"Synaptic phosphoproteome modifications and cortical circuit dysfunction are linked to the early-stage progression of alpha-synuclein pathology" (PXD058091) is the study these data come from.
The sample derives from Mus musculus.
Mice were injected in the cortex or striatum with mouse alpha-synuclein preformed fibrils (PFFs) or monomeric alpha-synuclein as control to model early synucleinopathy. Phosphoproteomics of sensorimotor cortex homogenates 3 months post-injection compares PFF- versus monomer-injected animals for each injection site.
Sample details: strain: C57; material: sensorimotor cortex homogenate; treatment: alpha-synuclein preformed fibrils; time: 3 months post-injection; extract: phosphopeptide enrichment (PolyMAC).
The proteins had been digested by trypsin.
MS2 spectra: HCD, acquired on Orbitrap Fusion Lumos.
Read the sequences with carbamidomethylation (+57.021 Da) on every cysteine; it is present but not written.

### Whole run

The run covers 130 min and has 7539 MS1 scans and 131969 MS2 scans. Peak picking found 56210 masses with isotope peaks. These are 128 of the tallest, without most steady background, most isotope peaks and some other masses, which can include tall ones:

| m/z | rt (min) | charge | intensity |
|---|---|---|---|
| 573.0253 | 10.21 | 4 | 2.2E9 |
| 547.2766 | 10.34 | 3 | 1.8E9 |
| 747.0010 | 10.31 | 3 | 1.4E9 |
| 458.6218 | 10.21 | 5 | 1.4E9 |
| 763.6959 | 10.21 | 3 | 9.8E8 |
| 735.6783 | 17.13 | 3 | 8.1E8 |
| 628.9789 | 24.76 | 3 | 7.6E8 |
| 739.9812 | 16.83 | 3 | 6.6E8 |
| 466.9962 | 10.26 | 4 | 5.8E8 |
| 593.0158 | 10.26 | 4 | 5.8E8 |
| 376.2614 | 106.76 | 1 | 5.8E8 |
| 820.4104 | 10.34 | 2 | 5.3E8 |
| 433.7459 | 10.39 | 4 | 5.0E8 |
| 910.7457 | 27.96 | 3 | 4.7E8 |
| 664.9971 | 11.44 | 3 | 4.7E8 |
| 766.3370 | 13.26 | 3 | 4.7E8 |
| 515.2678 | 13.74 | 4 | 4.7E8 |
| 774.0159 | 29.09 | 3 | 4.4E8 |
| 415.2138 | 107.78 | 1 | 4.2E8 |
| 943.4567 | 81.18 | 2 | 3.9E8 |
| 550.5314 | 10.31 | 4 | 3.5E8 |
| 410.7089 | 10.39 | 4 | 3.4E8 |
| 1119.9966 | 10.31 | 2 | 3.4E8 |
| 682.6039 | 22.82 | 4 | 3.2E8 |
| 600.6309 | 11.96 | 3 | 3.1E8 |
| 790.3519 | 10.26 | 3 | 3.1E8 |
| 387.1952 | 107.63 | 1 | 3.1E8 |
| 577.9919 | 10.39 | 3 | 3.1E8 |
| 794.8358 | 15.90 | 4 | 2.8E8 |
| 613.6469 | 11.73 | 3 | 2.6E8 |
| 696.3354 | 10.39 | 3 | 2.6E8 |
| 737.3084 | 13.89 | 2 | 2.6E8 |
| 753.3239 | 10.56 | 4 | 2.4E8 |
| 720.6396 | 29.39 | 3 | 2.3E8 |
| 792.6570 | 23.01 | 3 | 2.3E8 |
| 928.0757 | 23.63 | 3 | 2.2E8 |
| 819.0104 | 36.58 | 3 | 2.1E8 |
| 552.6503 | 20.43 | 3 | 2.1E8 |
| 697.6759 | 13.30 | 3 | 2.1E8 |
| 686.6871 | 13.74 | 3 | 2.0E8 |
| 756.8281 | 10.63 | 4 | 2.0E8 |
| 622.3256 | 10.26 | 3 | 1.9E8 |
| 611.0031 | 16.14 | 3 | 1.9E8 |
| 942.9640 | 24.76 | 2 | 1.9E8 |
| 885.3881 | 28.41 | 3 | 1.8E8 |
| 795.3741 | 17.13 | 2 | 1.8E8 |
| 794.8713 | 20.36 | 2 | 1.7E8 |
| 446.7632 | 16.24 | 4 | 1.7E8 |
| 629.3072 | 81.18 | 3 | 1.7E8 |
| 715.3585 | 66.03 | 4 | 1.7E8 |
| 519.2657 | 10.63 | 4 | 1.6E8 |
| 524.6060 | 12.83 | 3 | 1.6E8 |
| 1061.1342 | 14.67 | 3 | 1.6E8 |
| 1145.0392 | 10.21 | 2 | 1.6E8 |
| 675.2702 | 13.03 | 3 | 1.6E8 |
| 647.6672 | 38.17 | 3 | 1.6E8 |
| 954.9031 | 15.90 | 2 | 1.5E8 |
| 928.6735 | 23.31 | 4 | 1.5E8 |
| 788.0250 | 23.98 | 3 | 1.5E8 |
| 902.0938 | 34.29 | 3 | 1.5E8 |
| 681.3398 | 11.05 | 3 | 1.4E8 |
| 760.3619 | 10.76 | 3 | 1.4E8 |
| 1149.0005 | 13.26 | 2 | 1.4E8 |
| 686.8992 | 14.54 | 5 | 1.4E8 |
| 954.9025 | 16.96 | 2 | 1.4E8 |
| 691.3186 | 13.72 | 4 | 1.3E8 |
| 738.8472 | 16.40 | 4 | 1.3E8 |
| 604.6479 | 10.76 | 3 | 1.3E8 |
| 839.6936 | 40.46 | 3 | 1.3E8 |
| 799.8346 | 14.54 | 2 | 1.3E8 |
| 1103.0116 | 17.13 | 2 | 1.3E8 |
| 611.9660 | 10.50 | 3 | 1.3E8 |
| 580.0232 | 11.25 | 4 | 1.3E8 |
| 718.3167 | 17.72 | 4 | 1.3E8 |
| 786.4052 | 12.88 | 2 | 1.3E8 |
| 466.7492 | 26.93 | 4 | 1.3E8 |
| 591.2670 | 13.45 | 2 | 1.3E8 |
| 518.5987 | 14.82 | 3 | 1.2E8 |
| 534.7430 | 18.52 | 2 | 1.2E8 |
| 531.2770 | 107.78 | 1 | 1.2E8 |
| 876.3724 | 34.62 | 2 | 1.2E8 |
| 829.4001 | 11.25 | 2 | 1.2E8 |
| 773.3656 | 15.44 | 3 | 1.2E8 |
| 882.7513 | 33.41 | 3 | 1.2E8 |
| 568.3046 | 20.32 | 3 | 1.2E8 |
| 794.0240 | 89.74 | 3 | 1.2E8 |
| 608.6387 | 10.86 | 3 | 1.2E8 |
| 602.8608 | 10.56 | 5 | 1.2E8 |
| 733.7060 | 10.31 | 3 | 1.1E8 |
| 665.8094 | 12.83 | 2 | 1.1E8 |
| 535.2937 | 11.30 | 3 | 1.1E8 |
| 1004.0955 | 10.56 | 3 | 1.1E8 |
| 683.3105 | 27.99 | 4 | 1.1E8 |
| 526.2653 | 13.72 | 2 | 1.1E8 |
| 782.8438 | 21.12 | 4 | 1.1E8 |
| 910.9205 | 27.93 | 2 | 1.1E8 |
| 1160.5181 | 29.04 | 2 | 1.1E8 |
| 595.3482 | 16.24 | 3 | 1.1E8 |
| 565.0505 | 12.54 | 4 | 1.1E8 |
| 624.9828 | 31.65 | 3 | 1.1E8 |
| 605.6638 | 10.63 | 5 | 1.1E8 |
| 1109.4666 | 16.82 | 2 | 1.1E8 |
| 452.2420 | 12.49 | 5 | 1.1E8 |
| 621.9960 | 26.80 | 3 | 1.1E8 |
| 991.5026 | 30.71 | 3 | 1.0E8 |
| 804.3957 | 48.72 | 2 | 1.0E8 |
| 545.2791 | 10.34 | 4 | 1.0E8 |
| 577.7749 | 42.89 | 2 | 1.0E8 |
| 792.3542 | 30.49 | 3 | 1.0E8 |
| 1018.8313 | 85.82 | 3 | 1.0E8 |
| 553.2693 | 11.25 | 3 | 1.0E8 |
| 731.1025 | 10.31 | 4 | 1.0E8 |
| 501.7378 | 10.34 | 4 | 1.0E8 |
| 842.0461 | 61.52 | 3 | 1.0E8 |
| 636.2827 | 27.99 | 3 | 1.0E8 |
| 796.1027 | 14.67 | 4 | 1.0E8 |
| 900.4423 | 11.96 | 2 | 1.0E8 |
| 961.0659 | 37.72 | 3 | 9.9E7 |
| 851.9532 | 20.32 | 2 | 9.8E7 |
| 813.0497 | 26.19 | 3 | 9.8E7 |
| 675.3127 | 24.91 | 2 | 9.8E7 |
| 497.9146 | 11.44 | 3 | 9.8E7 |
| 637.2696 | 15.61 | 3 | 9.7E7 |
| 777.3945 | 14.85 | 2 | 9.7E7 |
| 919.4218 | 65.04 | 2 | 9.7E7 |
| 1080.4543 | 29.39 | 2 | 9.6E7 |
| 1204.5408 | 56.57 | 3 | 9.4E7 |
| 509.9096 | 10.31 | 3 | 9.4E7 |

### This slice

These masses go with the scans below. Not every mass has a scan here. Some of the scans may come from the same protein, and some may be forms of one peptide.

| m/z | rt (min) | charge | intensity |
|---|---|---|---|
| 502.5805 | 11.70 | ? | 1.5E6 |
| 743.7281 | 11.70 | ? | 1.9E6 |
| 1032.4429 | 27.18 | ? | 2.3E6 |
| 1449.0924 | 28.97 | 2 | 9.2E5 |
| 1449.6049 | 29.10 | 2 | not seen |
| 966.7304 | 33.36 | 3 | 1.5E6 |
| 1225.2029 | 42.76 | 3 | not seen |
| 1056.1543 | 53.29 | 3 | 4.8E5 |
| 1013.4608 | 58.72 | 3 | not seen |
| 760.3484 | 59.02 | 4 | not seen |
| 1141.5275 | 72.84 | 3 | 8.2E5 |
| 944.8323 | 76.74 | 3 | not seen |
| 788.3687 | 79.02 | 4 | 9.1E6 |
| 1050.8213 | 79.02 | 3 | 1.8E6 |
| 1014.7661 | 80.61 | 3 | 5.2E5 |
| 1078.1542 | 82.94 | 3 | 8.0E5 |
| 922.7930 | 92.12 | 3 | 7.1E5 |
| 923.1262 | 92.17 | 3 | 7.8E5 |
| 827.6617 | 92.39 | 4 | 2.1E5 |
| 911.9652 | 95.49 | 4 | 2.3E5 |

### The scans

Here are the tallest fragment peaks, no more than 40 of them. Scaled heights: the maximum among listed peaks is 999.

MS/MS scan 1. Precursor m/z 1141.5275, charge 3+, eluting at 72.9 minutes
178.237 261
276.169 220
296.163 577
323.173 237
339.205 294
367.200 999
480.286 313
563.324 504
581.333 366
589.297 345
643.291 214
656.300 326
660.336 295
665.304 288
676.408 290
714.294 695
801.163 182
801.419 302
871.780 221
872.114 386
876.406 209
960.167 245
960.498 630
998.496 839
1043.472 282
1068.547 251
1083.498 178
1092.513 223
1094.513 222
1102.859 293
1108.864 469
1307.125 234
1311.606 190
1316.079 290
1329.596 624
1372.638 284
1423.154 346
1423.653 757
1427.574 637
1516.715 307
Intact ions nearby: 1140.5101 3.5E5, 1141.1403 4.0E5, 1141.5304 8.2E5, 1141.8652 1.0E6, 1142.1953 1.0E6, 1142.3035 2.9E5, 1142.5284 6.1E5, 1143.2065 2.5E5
Assignments: y2 +TR at 276.169; y5 +PSE at 589.297; y6 +A at 660.336; y8 +SE at 876.406; y13 at 1427.574; y13^2 at 714.294; b3 +[Gln->pyro-Glu]-QLA at 296.163; b4 +A at 367.200; b5 +L at 480.286; b6 +T at 581.333; b18^2 at 998.496; y13-H3PO4 at 1329.596; y13-H3PO4^2 at 665.304; y24-H3PO4^2 at 1316.079; y25-H3PO4^2 at 1372.638; y26-H3PO4^2 at 1423.154; b6-H2O at 563.324; b7-H2O at 676.408; a4 at 339.205; p-H3PO4^3 at 1108.864; y26-H3PO4^2 M+1 at 1423.653
Candidate: [Gln->pyro-Glu]-QLAALTLEDEEEVKKEADPGETS[Phospho]SEAPSETR
Conf.: 65%
Could also be: [Gln->pyro-Glu]-QLAALTLEDEEEVKKEADPGET[Phospho]SSEAPSETR, probability 20%

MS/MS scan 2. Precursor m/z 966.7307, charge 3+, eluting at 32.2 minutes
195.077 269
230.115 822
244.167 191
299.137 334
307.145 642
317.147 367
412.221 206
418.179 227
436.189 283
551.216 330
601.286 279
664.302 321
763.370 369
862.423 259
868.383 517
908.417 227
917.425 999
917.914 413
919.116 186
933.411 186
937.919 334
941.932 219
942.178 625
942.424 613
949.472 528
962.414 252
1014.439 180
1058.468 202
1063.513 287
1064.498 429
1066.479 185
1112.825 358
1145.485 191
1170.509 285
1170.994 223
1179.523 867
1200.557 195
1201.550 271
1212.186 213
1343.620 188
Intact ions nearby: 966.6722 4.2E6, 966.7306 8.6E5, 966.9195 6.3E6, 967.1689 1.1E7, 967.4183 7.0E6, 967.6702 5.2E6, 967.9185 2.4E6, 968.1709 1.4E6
Assignments: none
Candidate: no confident match

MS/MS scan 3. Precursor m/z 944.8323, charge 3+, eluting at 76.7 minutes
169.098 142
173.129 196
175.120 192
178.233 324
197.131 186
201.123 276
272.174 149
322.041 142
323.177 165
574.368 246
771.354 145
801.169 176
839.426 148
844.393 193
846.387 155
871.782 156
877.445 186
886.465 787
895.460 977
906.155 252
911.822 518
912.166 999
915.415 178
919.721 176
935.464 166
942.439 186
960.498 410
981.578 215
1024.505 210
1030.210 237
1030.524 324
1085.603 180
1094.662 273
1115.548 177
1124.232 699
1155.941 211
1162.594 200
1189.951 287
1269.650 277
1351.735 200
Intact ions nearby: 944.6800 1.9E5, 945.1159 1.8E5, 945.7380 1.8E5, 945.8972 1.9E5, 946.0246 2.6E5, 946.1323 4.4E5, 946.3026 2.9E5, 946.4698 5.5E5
Assignments: y1 +R at 175.120; y5 at 574.368; y10 at 1085.603; b2 +SL at 201.123; b9 at 981.578; b10 +L at 1094.662; y12-H3PO4 at 1269.650; a2 at 173.129; p-H3PO4^3 at 911.822
Candidate: SLTIRPALELQELDS[Phospho]PDDAIGTIKR as its M+1 isotope
Conf.: 90%

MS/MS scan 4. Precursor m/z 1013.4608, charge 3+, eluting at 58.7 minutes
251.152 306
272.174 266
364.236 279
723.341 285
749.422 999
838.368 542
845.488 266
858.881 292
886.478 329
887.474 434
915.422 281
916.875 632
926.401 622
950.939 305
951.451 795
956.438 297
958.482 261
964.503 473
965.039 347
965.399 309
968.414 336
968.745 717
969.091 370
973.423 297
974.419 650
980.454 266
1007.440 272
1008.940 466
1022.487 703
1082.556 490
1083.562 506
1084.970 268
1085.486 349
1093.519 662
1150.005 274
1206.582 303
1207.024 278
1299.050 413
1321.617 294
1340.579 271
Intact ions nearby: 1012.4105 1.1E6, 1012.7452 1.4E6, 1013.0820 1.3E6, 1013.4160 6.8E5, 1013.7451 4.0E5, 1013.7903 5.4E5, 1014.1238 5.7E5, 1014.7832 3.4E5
Assignments: y6 at 723.341; y7 +D at 838.368; y8 +L at 951.451; y9 +A at 1022.487; y10 +A at 1093.519; y11 +L at 1206.582; y12 +D at 1321.617; y24^2 at 1299.050; b17^2 at 916.875; b18^2 +L at 973.423; b19^2 +A at 1008.940; b22-NH3^2 at 1150.005; p-H2O^3 at 1007.440
Candidate: KSEPSS[Phospho]PDHGSSAIEQDLAALDAEM[Oxidation]TQK
Conf.: 45%
Could also be: KSEPS[Phospho]SPDHGSSAIEQDLAALDAEM[Oxidation]TQK, probability 20%; KS[Phospho]EPSSPDHGSSAIEQDLAALDAEM[Oxidation]TQK, probability 20%

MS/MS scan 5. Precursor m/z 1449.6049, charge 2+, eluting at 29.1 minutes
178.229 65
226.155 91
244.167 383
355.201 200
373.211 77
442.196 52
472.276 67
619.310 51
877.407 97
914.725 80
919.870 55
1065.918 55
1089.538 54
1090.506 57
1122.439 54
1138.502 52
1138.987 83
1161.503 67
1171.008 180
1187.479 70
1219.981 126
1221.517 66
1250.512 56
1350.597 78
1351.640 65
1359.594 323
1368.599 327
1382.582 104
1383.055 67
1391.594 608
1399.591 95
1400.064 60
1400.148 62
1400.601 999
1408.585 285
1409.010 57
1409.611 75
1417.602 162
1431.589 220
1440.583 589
Assignments: y2 +PK at 244.167; y3 +E at 373.211; y4 +V at 472.276; y5 +M[Oxidation] at 619.310; y7 +EE at 877.407; y10 +EED at 1250.512; y15^2 at 919.870; y2-H2O at 226.155; y3-H2O at 355.201; y18-NH3^2 at 1065.918; y19-NH3^2 at 1122.439; y20-NH3^2 at 1171.008; b4-H3PO4 at 442.196; b10-H3PO4 at 1089.538; p-NH3^2 at 1440.583
Candidate: ETQT[Phospho]PLATHQSEEDEEDEEM[Oxidation]VEPK as its M+1 isotope
Conf.: 40%
Could also be: ETQTPLATHQS[Phospho]EEDEEDEEM[Oxidation]VEPK as its M+1 isotope, probability 20%; ETQTPLAT[Phospho]HQSEEDEEDEEM[Oxidation]VEPK as its M+1 isotope, probability 15%; ET[Phospho]QTPLATHQSEEDEEDEEM[Oxidation]VEPK as its M+1 isotope, probability 10%

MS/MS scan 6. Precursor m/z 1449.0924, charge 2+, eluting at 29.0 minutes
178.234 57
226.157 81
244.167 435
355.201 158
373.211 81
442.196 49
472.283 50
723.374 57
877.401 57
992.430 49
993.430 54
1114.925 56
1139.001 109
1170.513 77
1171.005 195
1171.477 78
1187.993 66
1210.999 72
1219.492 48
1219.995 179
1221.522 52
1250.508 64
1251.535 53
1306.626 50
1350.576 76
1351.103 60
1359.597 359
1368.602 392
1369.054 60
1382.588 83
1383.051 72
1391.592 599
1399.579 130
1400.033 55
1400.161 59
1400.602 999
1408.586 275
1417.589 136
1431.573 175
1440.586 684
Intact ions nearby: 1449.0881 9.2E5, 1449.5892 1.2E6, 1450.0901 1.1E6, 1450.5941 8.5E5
Assignments: y2 +PK at 244.167; y3 +E at 373.211; y4 +V at 472.283; y7 +EEM[Oxidation] at 877.401; y8 +D at 992.430; y10 +EE at 1250.508; y20^2 at 1219.492; y2-H2O at 226.157; y3-H2O at 355.201; y20-H3PO4^2 at 1170.513; b4-H2O at 442.196; b7-H2O at 723.374; p-NH3^2 at 1440.586; y8 M+1 at 993.430; y20-H3PO4^2 M+1 at 1171.005
Candidate: ETQTPLATHQS[Phospho]EEDEEDEEM[Oxidation]VEPK
Conf.: 60%
Could also be: ETQTPLAT[Phospho]HQSEEDEEDEEM[Oxidation]VEPK, probability 20%; ETQT[Phospho]PLATHQSEEDEEDEEM[Oxidation]VEPK, probability 5%

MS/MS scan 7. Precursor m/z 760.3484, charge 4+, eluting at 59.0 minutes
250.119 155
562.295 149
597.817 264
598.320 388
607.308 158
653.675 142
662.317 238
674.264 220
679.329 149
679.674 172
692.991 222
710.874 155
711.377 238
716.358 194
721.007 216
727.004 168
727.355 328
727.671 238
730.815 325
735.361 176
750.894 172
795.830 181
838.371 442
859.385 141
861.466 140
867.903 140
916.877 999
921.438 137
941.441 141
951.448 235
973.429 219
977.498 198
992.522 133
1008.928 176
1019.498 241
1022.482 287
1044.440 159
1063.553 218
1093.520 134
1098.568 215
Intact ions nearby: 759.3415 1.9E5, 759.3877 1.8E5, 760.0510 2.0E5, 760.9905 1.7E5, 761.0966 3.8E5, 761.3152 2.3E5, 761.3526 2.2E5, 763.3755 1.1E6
Assignments: y7 at 838.371; y8 +L at 951.448; y9 +A at 1022.482; y10 +A at 1093.520; b13^2 at 674.264; b14^2 +I at 730.815; b17^2 +EQD at 916.877; b18^2 +L at 973.429; b19^2 +A at 1008.928; b20^2 +A at 1044.440
Candidate: KSEPSS[Phospho]PDHGSSAIEQDLAALDAEM[Oxidation]TQK
Conf.: 45%
Could also be: KSEPS[Phospho]SPDHGSSAIEQDLAALDAEM[Oxidation]TQK, probability 20%; KS[Phospho]EPSSPDHGSSAIEQDLAALDAEM[Oxidation]TQK, probability 15%; KSEPSSPDHGS[Phospho]SAIEQDLAALDAEM[Oxidation]TQK, probability 5%

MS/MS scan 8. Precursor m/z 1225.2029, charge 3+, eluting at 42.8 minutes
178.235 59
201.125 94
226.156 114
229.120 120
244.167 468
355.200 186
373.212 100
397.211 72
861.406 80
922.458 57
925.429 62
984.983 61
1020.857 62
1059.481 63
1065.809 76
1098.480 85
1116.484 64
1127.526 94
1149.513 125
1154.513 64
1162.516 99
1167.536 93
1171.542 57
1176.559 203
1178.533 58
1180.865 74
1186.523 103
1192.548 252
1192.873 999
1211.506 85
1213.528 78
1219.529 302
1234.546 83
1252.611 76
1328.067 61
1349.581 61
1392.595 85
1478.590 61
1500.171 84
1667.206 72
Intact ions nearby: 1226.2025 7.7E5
Assignments: y2 +PK at 244.167; y3 +E at 373.212; y7 at 861.406; y12 at 1478.590; b2 +EV at 229.120; b7^2 at 397.211; b8 +E at 922.458; b11 +TQT at 1252.611; b23^2 at 1349.581; y2-H2O at 226.156; y3-H2O at 355.200; b18-H3PO4^2 at 984.983; b20-NH3^2 at 1154.513; b21-H3PO4^2 at 1171.542; a2 at 201.125; p-H3PO4^3 at 1192.548; p-NH3^3 at 1219.529; p-H3PO4^3 M+1 at 1192.873
Candidate: EVVSYSKETQTPLATHQS[Phospho]EEDEEDEEMVEPK
Conf.: 60%
Could also be: EVVSYSKETQTPLAT[Phospho]HQSEEDEEDEEMVEPK, probability 20%

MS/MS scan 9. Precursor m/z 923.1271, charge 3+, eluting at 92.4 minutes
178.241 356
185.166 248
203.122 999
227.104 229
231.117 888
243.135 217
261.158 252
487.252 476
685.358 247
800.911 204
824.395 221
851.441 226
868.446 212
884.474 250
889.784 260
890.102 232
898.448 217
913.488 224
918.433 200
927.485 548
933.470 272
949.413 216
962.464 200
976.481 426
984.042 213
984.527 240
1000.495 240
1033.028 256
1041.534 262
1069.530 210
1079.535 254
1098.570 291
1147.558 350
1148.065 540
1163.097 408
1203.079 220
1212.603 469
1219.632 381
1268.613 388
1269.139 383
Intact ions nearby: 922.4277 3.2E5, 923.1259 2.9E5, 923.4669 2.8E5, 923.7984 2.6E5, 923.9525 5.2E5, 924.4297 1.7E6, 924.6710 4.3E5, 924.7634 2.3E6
Assignments: y2 +NK at 261.158; y4 +PE at 487.252; y6 +PT at 685.358; y8 +PS[Phospho] at 949.413; y17^2 at 976.481; y18^2 +L at 1033.028; y20^2 +ND at 1147.558; y22^2 +IE at 1268.613; b2 +MV at 231.117; y8-H3PO4 at 851.441; y17-H3PO4^2 at 927.485; y18-H3PO4^2 at 984.042; y19-H3PO4^2 at 1041.534; y20-H3PO4^2 at 1098.570; y21-H3PO4^2 at 1163.097; y21-H2O^2 at 1203.079; y22-H3PO4^2 at 1219.632; a2 at 203.122; int(PE) at 227.104; int(IE) at 243.135; y20^2 M+1 at 1148.065
Candidate: MVIENDLSGLIDFTRLPS[Phospho]PTPENK as its M+1 isotope
Conf.: 85%
Could also be: MVIENDLSGLIDFTRLPSPT[Phospho]PENK as its M+1 isotope, probability 5%

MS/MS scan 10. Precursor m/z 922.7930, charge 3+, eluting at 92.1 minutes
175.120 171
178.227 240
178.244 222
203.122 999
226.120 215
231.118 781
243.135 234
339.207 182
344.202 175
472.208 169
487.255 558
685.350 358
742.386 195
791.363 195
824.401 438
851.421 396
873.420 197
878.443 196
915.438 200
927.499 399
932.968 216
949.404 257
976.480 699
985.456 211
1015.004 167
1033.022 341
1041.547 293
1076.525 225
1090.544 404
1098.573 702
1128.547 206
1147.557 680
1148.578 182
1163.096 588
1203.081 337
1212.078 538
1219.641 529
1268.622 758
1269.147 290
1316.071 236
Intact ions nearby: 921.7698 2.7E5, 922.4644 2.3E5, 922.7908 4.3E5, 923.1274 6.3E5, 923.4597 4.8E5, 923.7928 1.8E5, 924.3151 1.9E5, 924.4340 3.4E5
Assignments: y4 at 487.255; y6 +PT at 685.350; y8 +PS[Phospho] at 949.404; y13^2 at 791.363; y16^2 +GLI at 932.968; y17^2 +S at 976.480; y18^2 +L at 1033.022; y19^2 +D at 1090.544; y20^2 +N at 1147.557; y21^2 +E at 1212.078; y22^2 +I at 1268.622; b2 +MV at 231.118; b3 +I at 344.202; y8-H3PO4 at 851.421; y13-H3PO4^2 at 742.386; y17-H3PO4^2 at 927.499; y19-H3PO4^2 at 1041.547; y20-H3PO4^2 at 1098.573; y21-H3PO4^2 at 1163.096; y21-H2O^2 at 1203.081; y22-H3PO4^2 at 1219.641; y23-H3PO4^2 at 1269.147; a2 at 203.122; int(IE) at 243.135; int(IEND) at 472.208
Candidate: MVIENDLSGLIDFTRLPS[Phospho]PTPENK
Conf.: 95%

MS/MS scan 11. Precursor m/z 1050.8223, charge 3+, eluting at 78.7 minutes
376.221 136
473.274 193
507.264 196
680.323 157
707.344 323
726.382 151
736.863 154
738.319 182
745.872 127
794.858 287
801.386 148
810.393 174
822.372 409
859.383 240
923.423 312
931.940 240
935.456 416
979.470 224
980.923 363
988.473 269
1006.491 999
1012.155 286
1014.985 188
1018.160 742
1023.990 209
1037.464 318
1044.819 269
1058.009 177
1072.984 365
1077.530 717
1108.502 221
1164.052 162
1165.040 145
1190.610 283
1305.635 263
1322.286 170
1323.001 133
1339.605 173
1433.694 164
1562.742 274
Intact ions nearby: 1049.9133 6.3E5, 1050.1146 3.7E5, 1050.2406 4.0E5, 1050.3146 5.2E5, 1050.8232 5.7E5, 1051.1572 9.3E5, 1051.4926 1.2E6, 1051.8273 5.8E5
Assignments: y3 +TQK at 376.221; y4 +M at 507.264; y6 +AE at 707.344; y7 +D at 822.372; y8 +L at 935.456; y9 +A at 1006.491; y10 +A at 1077.530; y11 +L at 1190.610; y12 +D at 1305.635; y13 +Q at 1433.694; y14 +E at 1562.742; y20^2 at 1058.009; y22^2 +PD at 1164.052; y25^2 +PSS[Phospho] at 1339.605; b4 at 473.274; b14^2 at 738.319; b15^2 +I at 794.858; b16^2 +E at 859.383; b18^2 +QD at 980.923; b19^2 +L at 1037.464; b20^2 +A at 1072.984; b21^2 +A at 1108.502; b22^2 +L at 1165.040; y9-H2O at 988.473; b7-H3PO4 at 726.382; b15-H3PO4^2 at 745.872; b16-H3PO4^2 at 810.393; b18-H3PO4^2 at 931.940; b20-H3PO4^2 at 1023.990; p-H3PO4^3 at 1018.160; p-H2O^3 at 1044.819
Candidate: KKSEPSS[Phospho]PDHGSSAIEQDLAALDAEMTQK
Conf.: 85%
Could also be: KKSEPS[Phospho]SPDHGSSAIEQDLAALDAEMTQK, probability 10%

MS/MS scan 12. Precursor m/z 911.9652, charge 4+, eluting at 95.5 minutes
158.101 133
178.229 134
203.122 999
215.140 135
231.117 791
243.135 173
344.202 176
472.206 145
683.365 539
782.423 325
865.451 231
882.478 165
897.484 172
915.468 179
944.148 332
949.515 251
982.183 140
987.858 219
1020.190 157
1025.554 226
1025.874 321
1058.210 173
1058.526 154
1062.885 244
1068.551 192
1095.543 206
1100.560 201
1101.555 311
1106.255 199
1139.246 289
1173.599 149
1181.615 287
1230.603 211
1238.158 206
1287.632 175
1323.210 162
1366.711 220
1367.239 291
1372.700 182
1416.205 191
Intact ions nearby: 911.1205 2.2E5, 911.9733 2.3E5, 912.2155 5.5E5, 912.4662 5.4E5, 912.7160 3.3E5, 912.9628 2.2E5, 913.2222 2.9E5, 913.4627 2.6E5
Relative to scan 10, the neutral mass is about 878.47 Da heavier. Recurring here: scan 10's b2 and b3. Shifted by that mass, divided by the ion's charge: scan 10's y13^2 to 1230.603 (y20^2 here).
Assignments: y7 at 897.484; y11^2 at 683.365; y13^2 +PT at 782.423; y20^2 at 1230.603; y24^3 at 944.148; y26^3 +DL at 1020.190; y27^3 +N at 1058.210; b2 +MV at 231.117; b3 +I at 344.202; y15-H3PO4^2 at 865.451; y20-H3PO4^2 at 1181.615; y21-H3PO4^2 at 1238.158; y23-H3PO4^2 at 1323.210; y24-H3PO4^2 at 1366.711; a2 at 203.122; int(IE-CO) at 215.140; int(IE) at 243.135; int(IEND) at 472.206
Candidate: MVIENDLSGLIDFTRLPS[Phospho]PTPENKDLFFVTR
Conf.: 85%

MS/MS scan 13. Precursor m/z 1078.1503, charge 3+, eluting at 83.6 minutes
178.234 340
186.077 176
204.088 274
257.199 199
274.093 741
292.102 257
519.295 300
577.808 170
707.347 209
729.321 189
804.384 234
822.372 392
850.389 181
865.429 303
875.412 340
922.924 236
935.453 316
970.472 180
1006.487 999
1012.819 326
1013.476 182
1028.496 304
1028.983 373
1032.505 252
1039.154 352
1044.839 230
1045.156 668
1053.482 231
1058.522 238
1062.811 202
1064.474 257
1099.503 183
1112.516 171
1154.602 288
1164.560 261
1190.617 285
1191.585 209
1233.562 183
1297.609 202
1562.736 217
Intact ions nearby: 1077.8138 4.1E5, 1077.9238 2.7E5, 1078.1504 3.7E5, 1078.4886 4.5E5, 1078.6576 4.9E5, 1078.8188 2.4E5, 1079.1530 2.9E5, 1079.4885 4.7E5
Assignments: y6 at 707.347; y7 +D at 822.372; y8 +L at 935.453; y9 +A at 1006.487; y11 +LA at 1190.617; y14 +EQD at 1562.736; b2 +KK at 257.199; y16-NH3^2 at 865.429; b14-H3PO4^2 at 729.321; b16-H3PO4^2 at 850.389; b21-H3PO4^2 at 1099.503
Candidate: KKSEPS[Phospho]S[Phospho]PDHGSSAIEQDLAALDAEMTQK as its M+2 isotope
Conf.: 20%
Could also be: KKS[Phospho]EPSS[Phospho]PDHGSSAIEQDLAALDAEMTQK as its M+2 isotope, probability 15%; KKSEPSS[Phospho]PDHGS[Phospho]SAIEQDLAALDAEMTQK as its M+2 isotope, probability 15%; KKSEPSS[Phospho]PDHGSS[Phospho]AIEQDLAALDAEMTQK as its M+2 isotope, probability 10%

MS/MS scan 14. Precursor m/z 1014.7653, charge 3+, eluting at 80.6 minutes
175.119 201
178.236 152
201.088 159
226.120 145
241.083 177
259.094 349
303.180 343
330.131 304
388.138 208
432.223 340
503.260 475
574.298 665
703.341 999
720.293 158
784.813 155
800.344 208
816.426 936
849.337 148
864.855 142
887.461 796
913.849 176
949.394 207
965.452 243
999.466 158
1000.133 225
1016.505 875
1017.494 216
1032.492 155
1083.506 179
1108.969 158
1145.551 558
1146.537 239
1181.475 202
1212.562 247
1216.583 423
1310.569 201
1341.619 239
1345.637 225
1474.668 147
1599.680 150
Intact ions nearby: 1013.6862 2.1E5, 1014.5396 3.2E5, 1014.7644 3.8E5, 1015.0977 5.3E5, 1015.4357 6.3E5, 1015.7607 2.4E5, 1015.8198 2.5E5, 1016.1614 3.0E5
Assignments: y1 +R at 175.119; y2 +Q at 303.180; y3 +E at 432.223; y4 +A at 503.260; y5 +A at 574.298; y6 +E at 703.341; y7 +L at 816.426; y8 +A at 887.461; y9 +E at 1016.505; y10 +E at 1145.551; y11 +A at 1216.583; y12 +E at 1345.637; y13 +E at 1474.668; b9 at 1181.475; b11^2 +EE at 720.293; b12^2 +E at 784.813; b13^2 +E at 849.337; b14^2 +E at 913.849; y9-NH3 at 999.466; b9-H3PO4 at 1083.506; b10-H3PO4 at 1212.562; b13-H3PO4 at 1599.680; b13-H3PO4^2 at 800.344; b14-H3PO4^2 at 864.855; int(EA) at 201.088; int(EE-H2O) at 241.083; int(EE) at 259.094; int(EEA) at 330.131; int(EEE) at 388.138
Candidate: ILS[Phospho]DREEEEEEEEEAEEALEAAEQR
Conf.: 99%

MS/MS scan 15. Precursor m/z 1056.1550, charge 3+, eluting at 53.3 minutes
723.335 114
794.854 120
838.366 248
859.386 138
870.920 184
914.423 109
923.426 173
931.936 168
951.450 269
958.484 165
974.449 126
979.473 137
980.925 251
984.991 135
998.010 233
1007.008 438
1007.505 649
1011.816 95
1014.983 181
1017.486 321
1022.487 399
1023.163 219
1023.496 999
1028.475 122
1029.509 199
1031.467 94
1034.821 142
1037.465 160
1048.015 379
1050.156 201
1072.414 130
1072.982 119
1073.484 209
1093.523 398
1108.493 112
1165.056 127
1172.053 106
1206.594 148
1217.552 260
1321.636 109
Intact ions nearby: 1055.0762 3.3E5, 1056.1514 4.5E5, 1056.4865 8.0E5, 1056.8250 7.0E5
Against scan 11, the neutral mass is about 16.00 Da heavier. The peaks in common include scan 11's b15^2, b16^2, b18^2, b19^2, b20^2, b21^2 and b22^2. Shifted by that mass: that scan's y6 to 723.335, y7 to 838.366, y8 to 951.450, y9 to 1022.487, y10 to 1093.523.
Assignments: y6 at 723.335; y7 +D at 838.366; y8 +L at 951.450; y9 +A at 1022.487; y10 +A at 1093.523; y11 +L at 1206.594; y12 +D at 1321.636; y22^2 at 1172.053; b15^2 at 794.854; b16^2 +E at 859.386; b18^2 +QD at 980.925; b19^2 +L at 1037.465; b20^2 +A at 1072.982; b21^2 +A at 1108.493; b22^2 +L at 1165.056; y9-CH4SO at 958.484; b18-H3PO4^2 at 931.936; b19-H2O^2 at 1028.475; p-H3PO4^3 at 1023.496; p-CH4SO^3 at 1034.821; p-H2O^3 at 1050.156; b20^2 M+1 at 1073.484
Candidate: KKSEPSS[Phospho]PDHGSSAIEQDLAALDAEM[Oxidation]TQK
Conf.: 55%
Could also be: KKS[Phospho]EPSSPDHGSSAIEQDLAALDAEM[Oxidation]TQK, probability 15%; KKSEPS[Phospho]SPDHGSSAIEQDLAALDAEM[Oxidation]TQK, probability 15%

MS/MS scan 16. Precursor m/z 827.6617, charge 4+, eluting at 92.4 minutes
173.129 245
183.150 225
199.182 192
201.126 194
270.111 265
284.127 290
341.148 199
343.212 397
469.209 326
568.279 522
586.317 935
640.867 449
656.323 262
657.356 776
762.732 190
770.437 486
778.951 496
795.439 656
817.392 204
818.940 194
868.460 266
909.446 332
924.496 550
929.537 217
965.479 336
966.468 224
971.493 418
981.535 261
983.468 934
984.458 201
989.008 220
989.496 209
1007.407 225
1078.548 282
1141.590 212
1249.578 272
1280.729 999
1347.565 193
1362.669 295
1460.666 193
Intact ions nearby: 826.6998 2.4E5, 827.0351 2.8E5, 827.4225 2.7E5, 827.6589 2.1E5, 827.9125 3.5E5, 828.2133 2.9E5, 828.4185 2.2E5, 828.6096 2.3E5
Assignments: y3 +PAR at 343.212; y5 +GW at 586.317; y6 +A at 657.356; y7 +L at 770.437; y12 at 1280.729; y12^2 at 640.867; y18^2 at 924.496; b14 at 1347.565; b10-H3PO4 at 909.446; b11-H3PO4 at 966.468; b14-H3PO4 at 1249.578; b15-H3PO4 at 1362.669; int(GPD) at 270.111; int(PDA) at 284.127; int(GPDA) at 341.148; int(PADGQ) at 469.209; int(PADGQV) at 568.279
Candidate: TLDGEAGS[Phospho]PVGPDALPADGQVPATQLLAGWPAR
Conf.: 65%
Could also be: T[Phospho]LDGEAGSPVGPDALPADGQVPATQLLAGWPAR, probability 25%

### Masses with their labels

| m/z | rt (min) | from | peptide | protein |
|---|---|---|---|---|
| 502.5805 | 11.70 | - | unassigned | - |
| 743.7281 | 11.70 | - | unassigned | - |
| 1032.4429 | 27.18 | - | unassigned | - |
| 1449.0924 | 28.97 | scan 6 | ETQTPLATHQS[Phospho]EEDEEDEEM[Oxidation]VEPK (site uncertain) | Dync1i1 |
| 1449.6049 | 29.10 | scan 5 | ETQT[Phospho]PLATHQSEEDEEDEEM[Oxidation]VEPK as its M+1 isotope (site uncertain) | Dync1i1 |
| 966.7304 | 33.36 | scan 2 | unassigned | - |
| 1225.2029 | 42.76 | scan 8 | EVVSYSKETQTPLATHQS[Phospho]EEDEEDEEMVEPK (uncertain) | Dync1i1, if the peptide is right |
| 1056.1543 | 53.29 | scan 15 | KKSEPSS[Phospho]PDHGSSAIEQDLAALDAEM[Oxidation]TQK (site uncertain) | Plcb1 |
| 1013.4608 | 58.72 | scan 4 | KSEPSS[Phospho]PDHGSSAIEQDLAALDAEM[Oxidation]TQK (site uncertain) | Plcb1 |
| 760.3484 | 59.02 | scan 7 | KSEPSS[Phospho]PDHGSSAIEQDLAALDAEM[Oxidation]TQK (site uncertain) | Plcb1 |
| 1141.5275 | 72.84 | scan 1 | [Gln->pyro-Glu]-QLAALTLEDEEEVKKEADPGETS[Phospho]SEAPSETR (site uncertain) | Plcb1 |
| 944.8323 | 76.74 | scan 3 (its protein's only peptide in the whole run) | SLTIRPALELQELDS[Phospho]PDDAIGTIKR as its M+1 isotope | Map4k2 (rests on one peptide) |
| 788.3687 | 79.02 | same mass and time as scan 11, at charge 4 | KKSEPSS[Phospho]PDHGSSAIEQDLAALDAEMTQK (site uncertain) | Plcb1 |
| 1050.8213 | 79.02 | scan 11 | KKSEPSS[Phospho]PDHGSSAIEQDLAALDAEMTQK (site uncertain) | Plcb1 |
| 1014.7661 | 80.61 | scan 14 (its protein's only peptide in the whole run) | ILS[Phospho]DREEEEEEEEEAEEALEAAEQR | Plcd3 (rests on one peptide) |
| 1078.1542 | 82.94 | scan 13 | KKSEPS[Phospho]S[Phospho]PDHGSSAIEQDLAALDAEMTQK as its M+2 isotope (only a guess) | Plcb1, if the peptide is right |
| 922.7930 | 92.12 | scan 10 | MVIENDLSGLIDFTRLPS[Phospho]PTPENK | Dab2ip |
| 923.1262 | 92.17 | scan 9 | MVIENDLSGLIDFTRLPS[Phospho]PTPENK as its M+1 isotope (site uncertain) | Dab2ip |
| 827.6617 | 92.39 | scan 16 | TLDGEAGS[Phospho]PVGPDALPADGQVPATQLLAGWPAR (site uncertain) | Dab2ip |
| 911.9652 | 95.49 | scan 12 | MVIENDLSGLIDFTRLPS[Phospho]PTPENKDLFFVTR | Dab2ip |

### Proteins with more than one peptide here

- Scans 1, 4, 7, 11 and 15: 3 peptides of 1-phosphatidylinositol 4,5-bisphosphate phosphodiesterase beta-1 (Plcb1, Q9Z1B3). These scans cover residues 826-856 and 976-1004 of its 1216 residues. Scan 13 may belong here too.
- Scans 9, 10, 12 and 16: 3 peptides of Disabled homolog 2-interacting protein (Dab2ip, Q3UHC7). These scans cover residues 685-715 and 756-788 of its 1189 residues.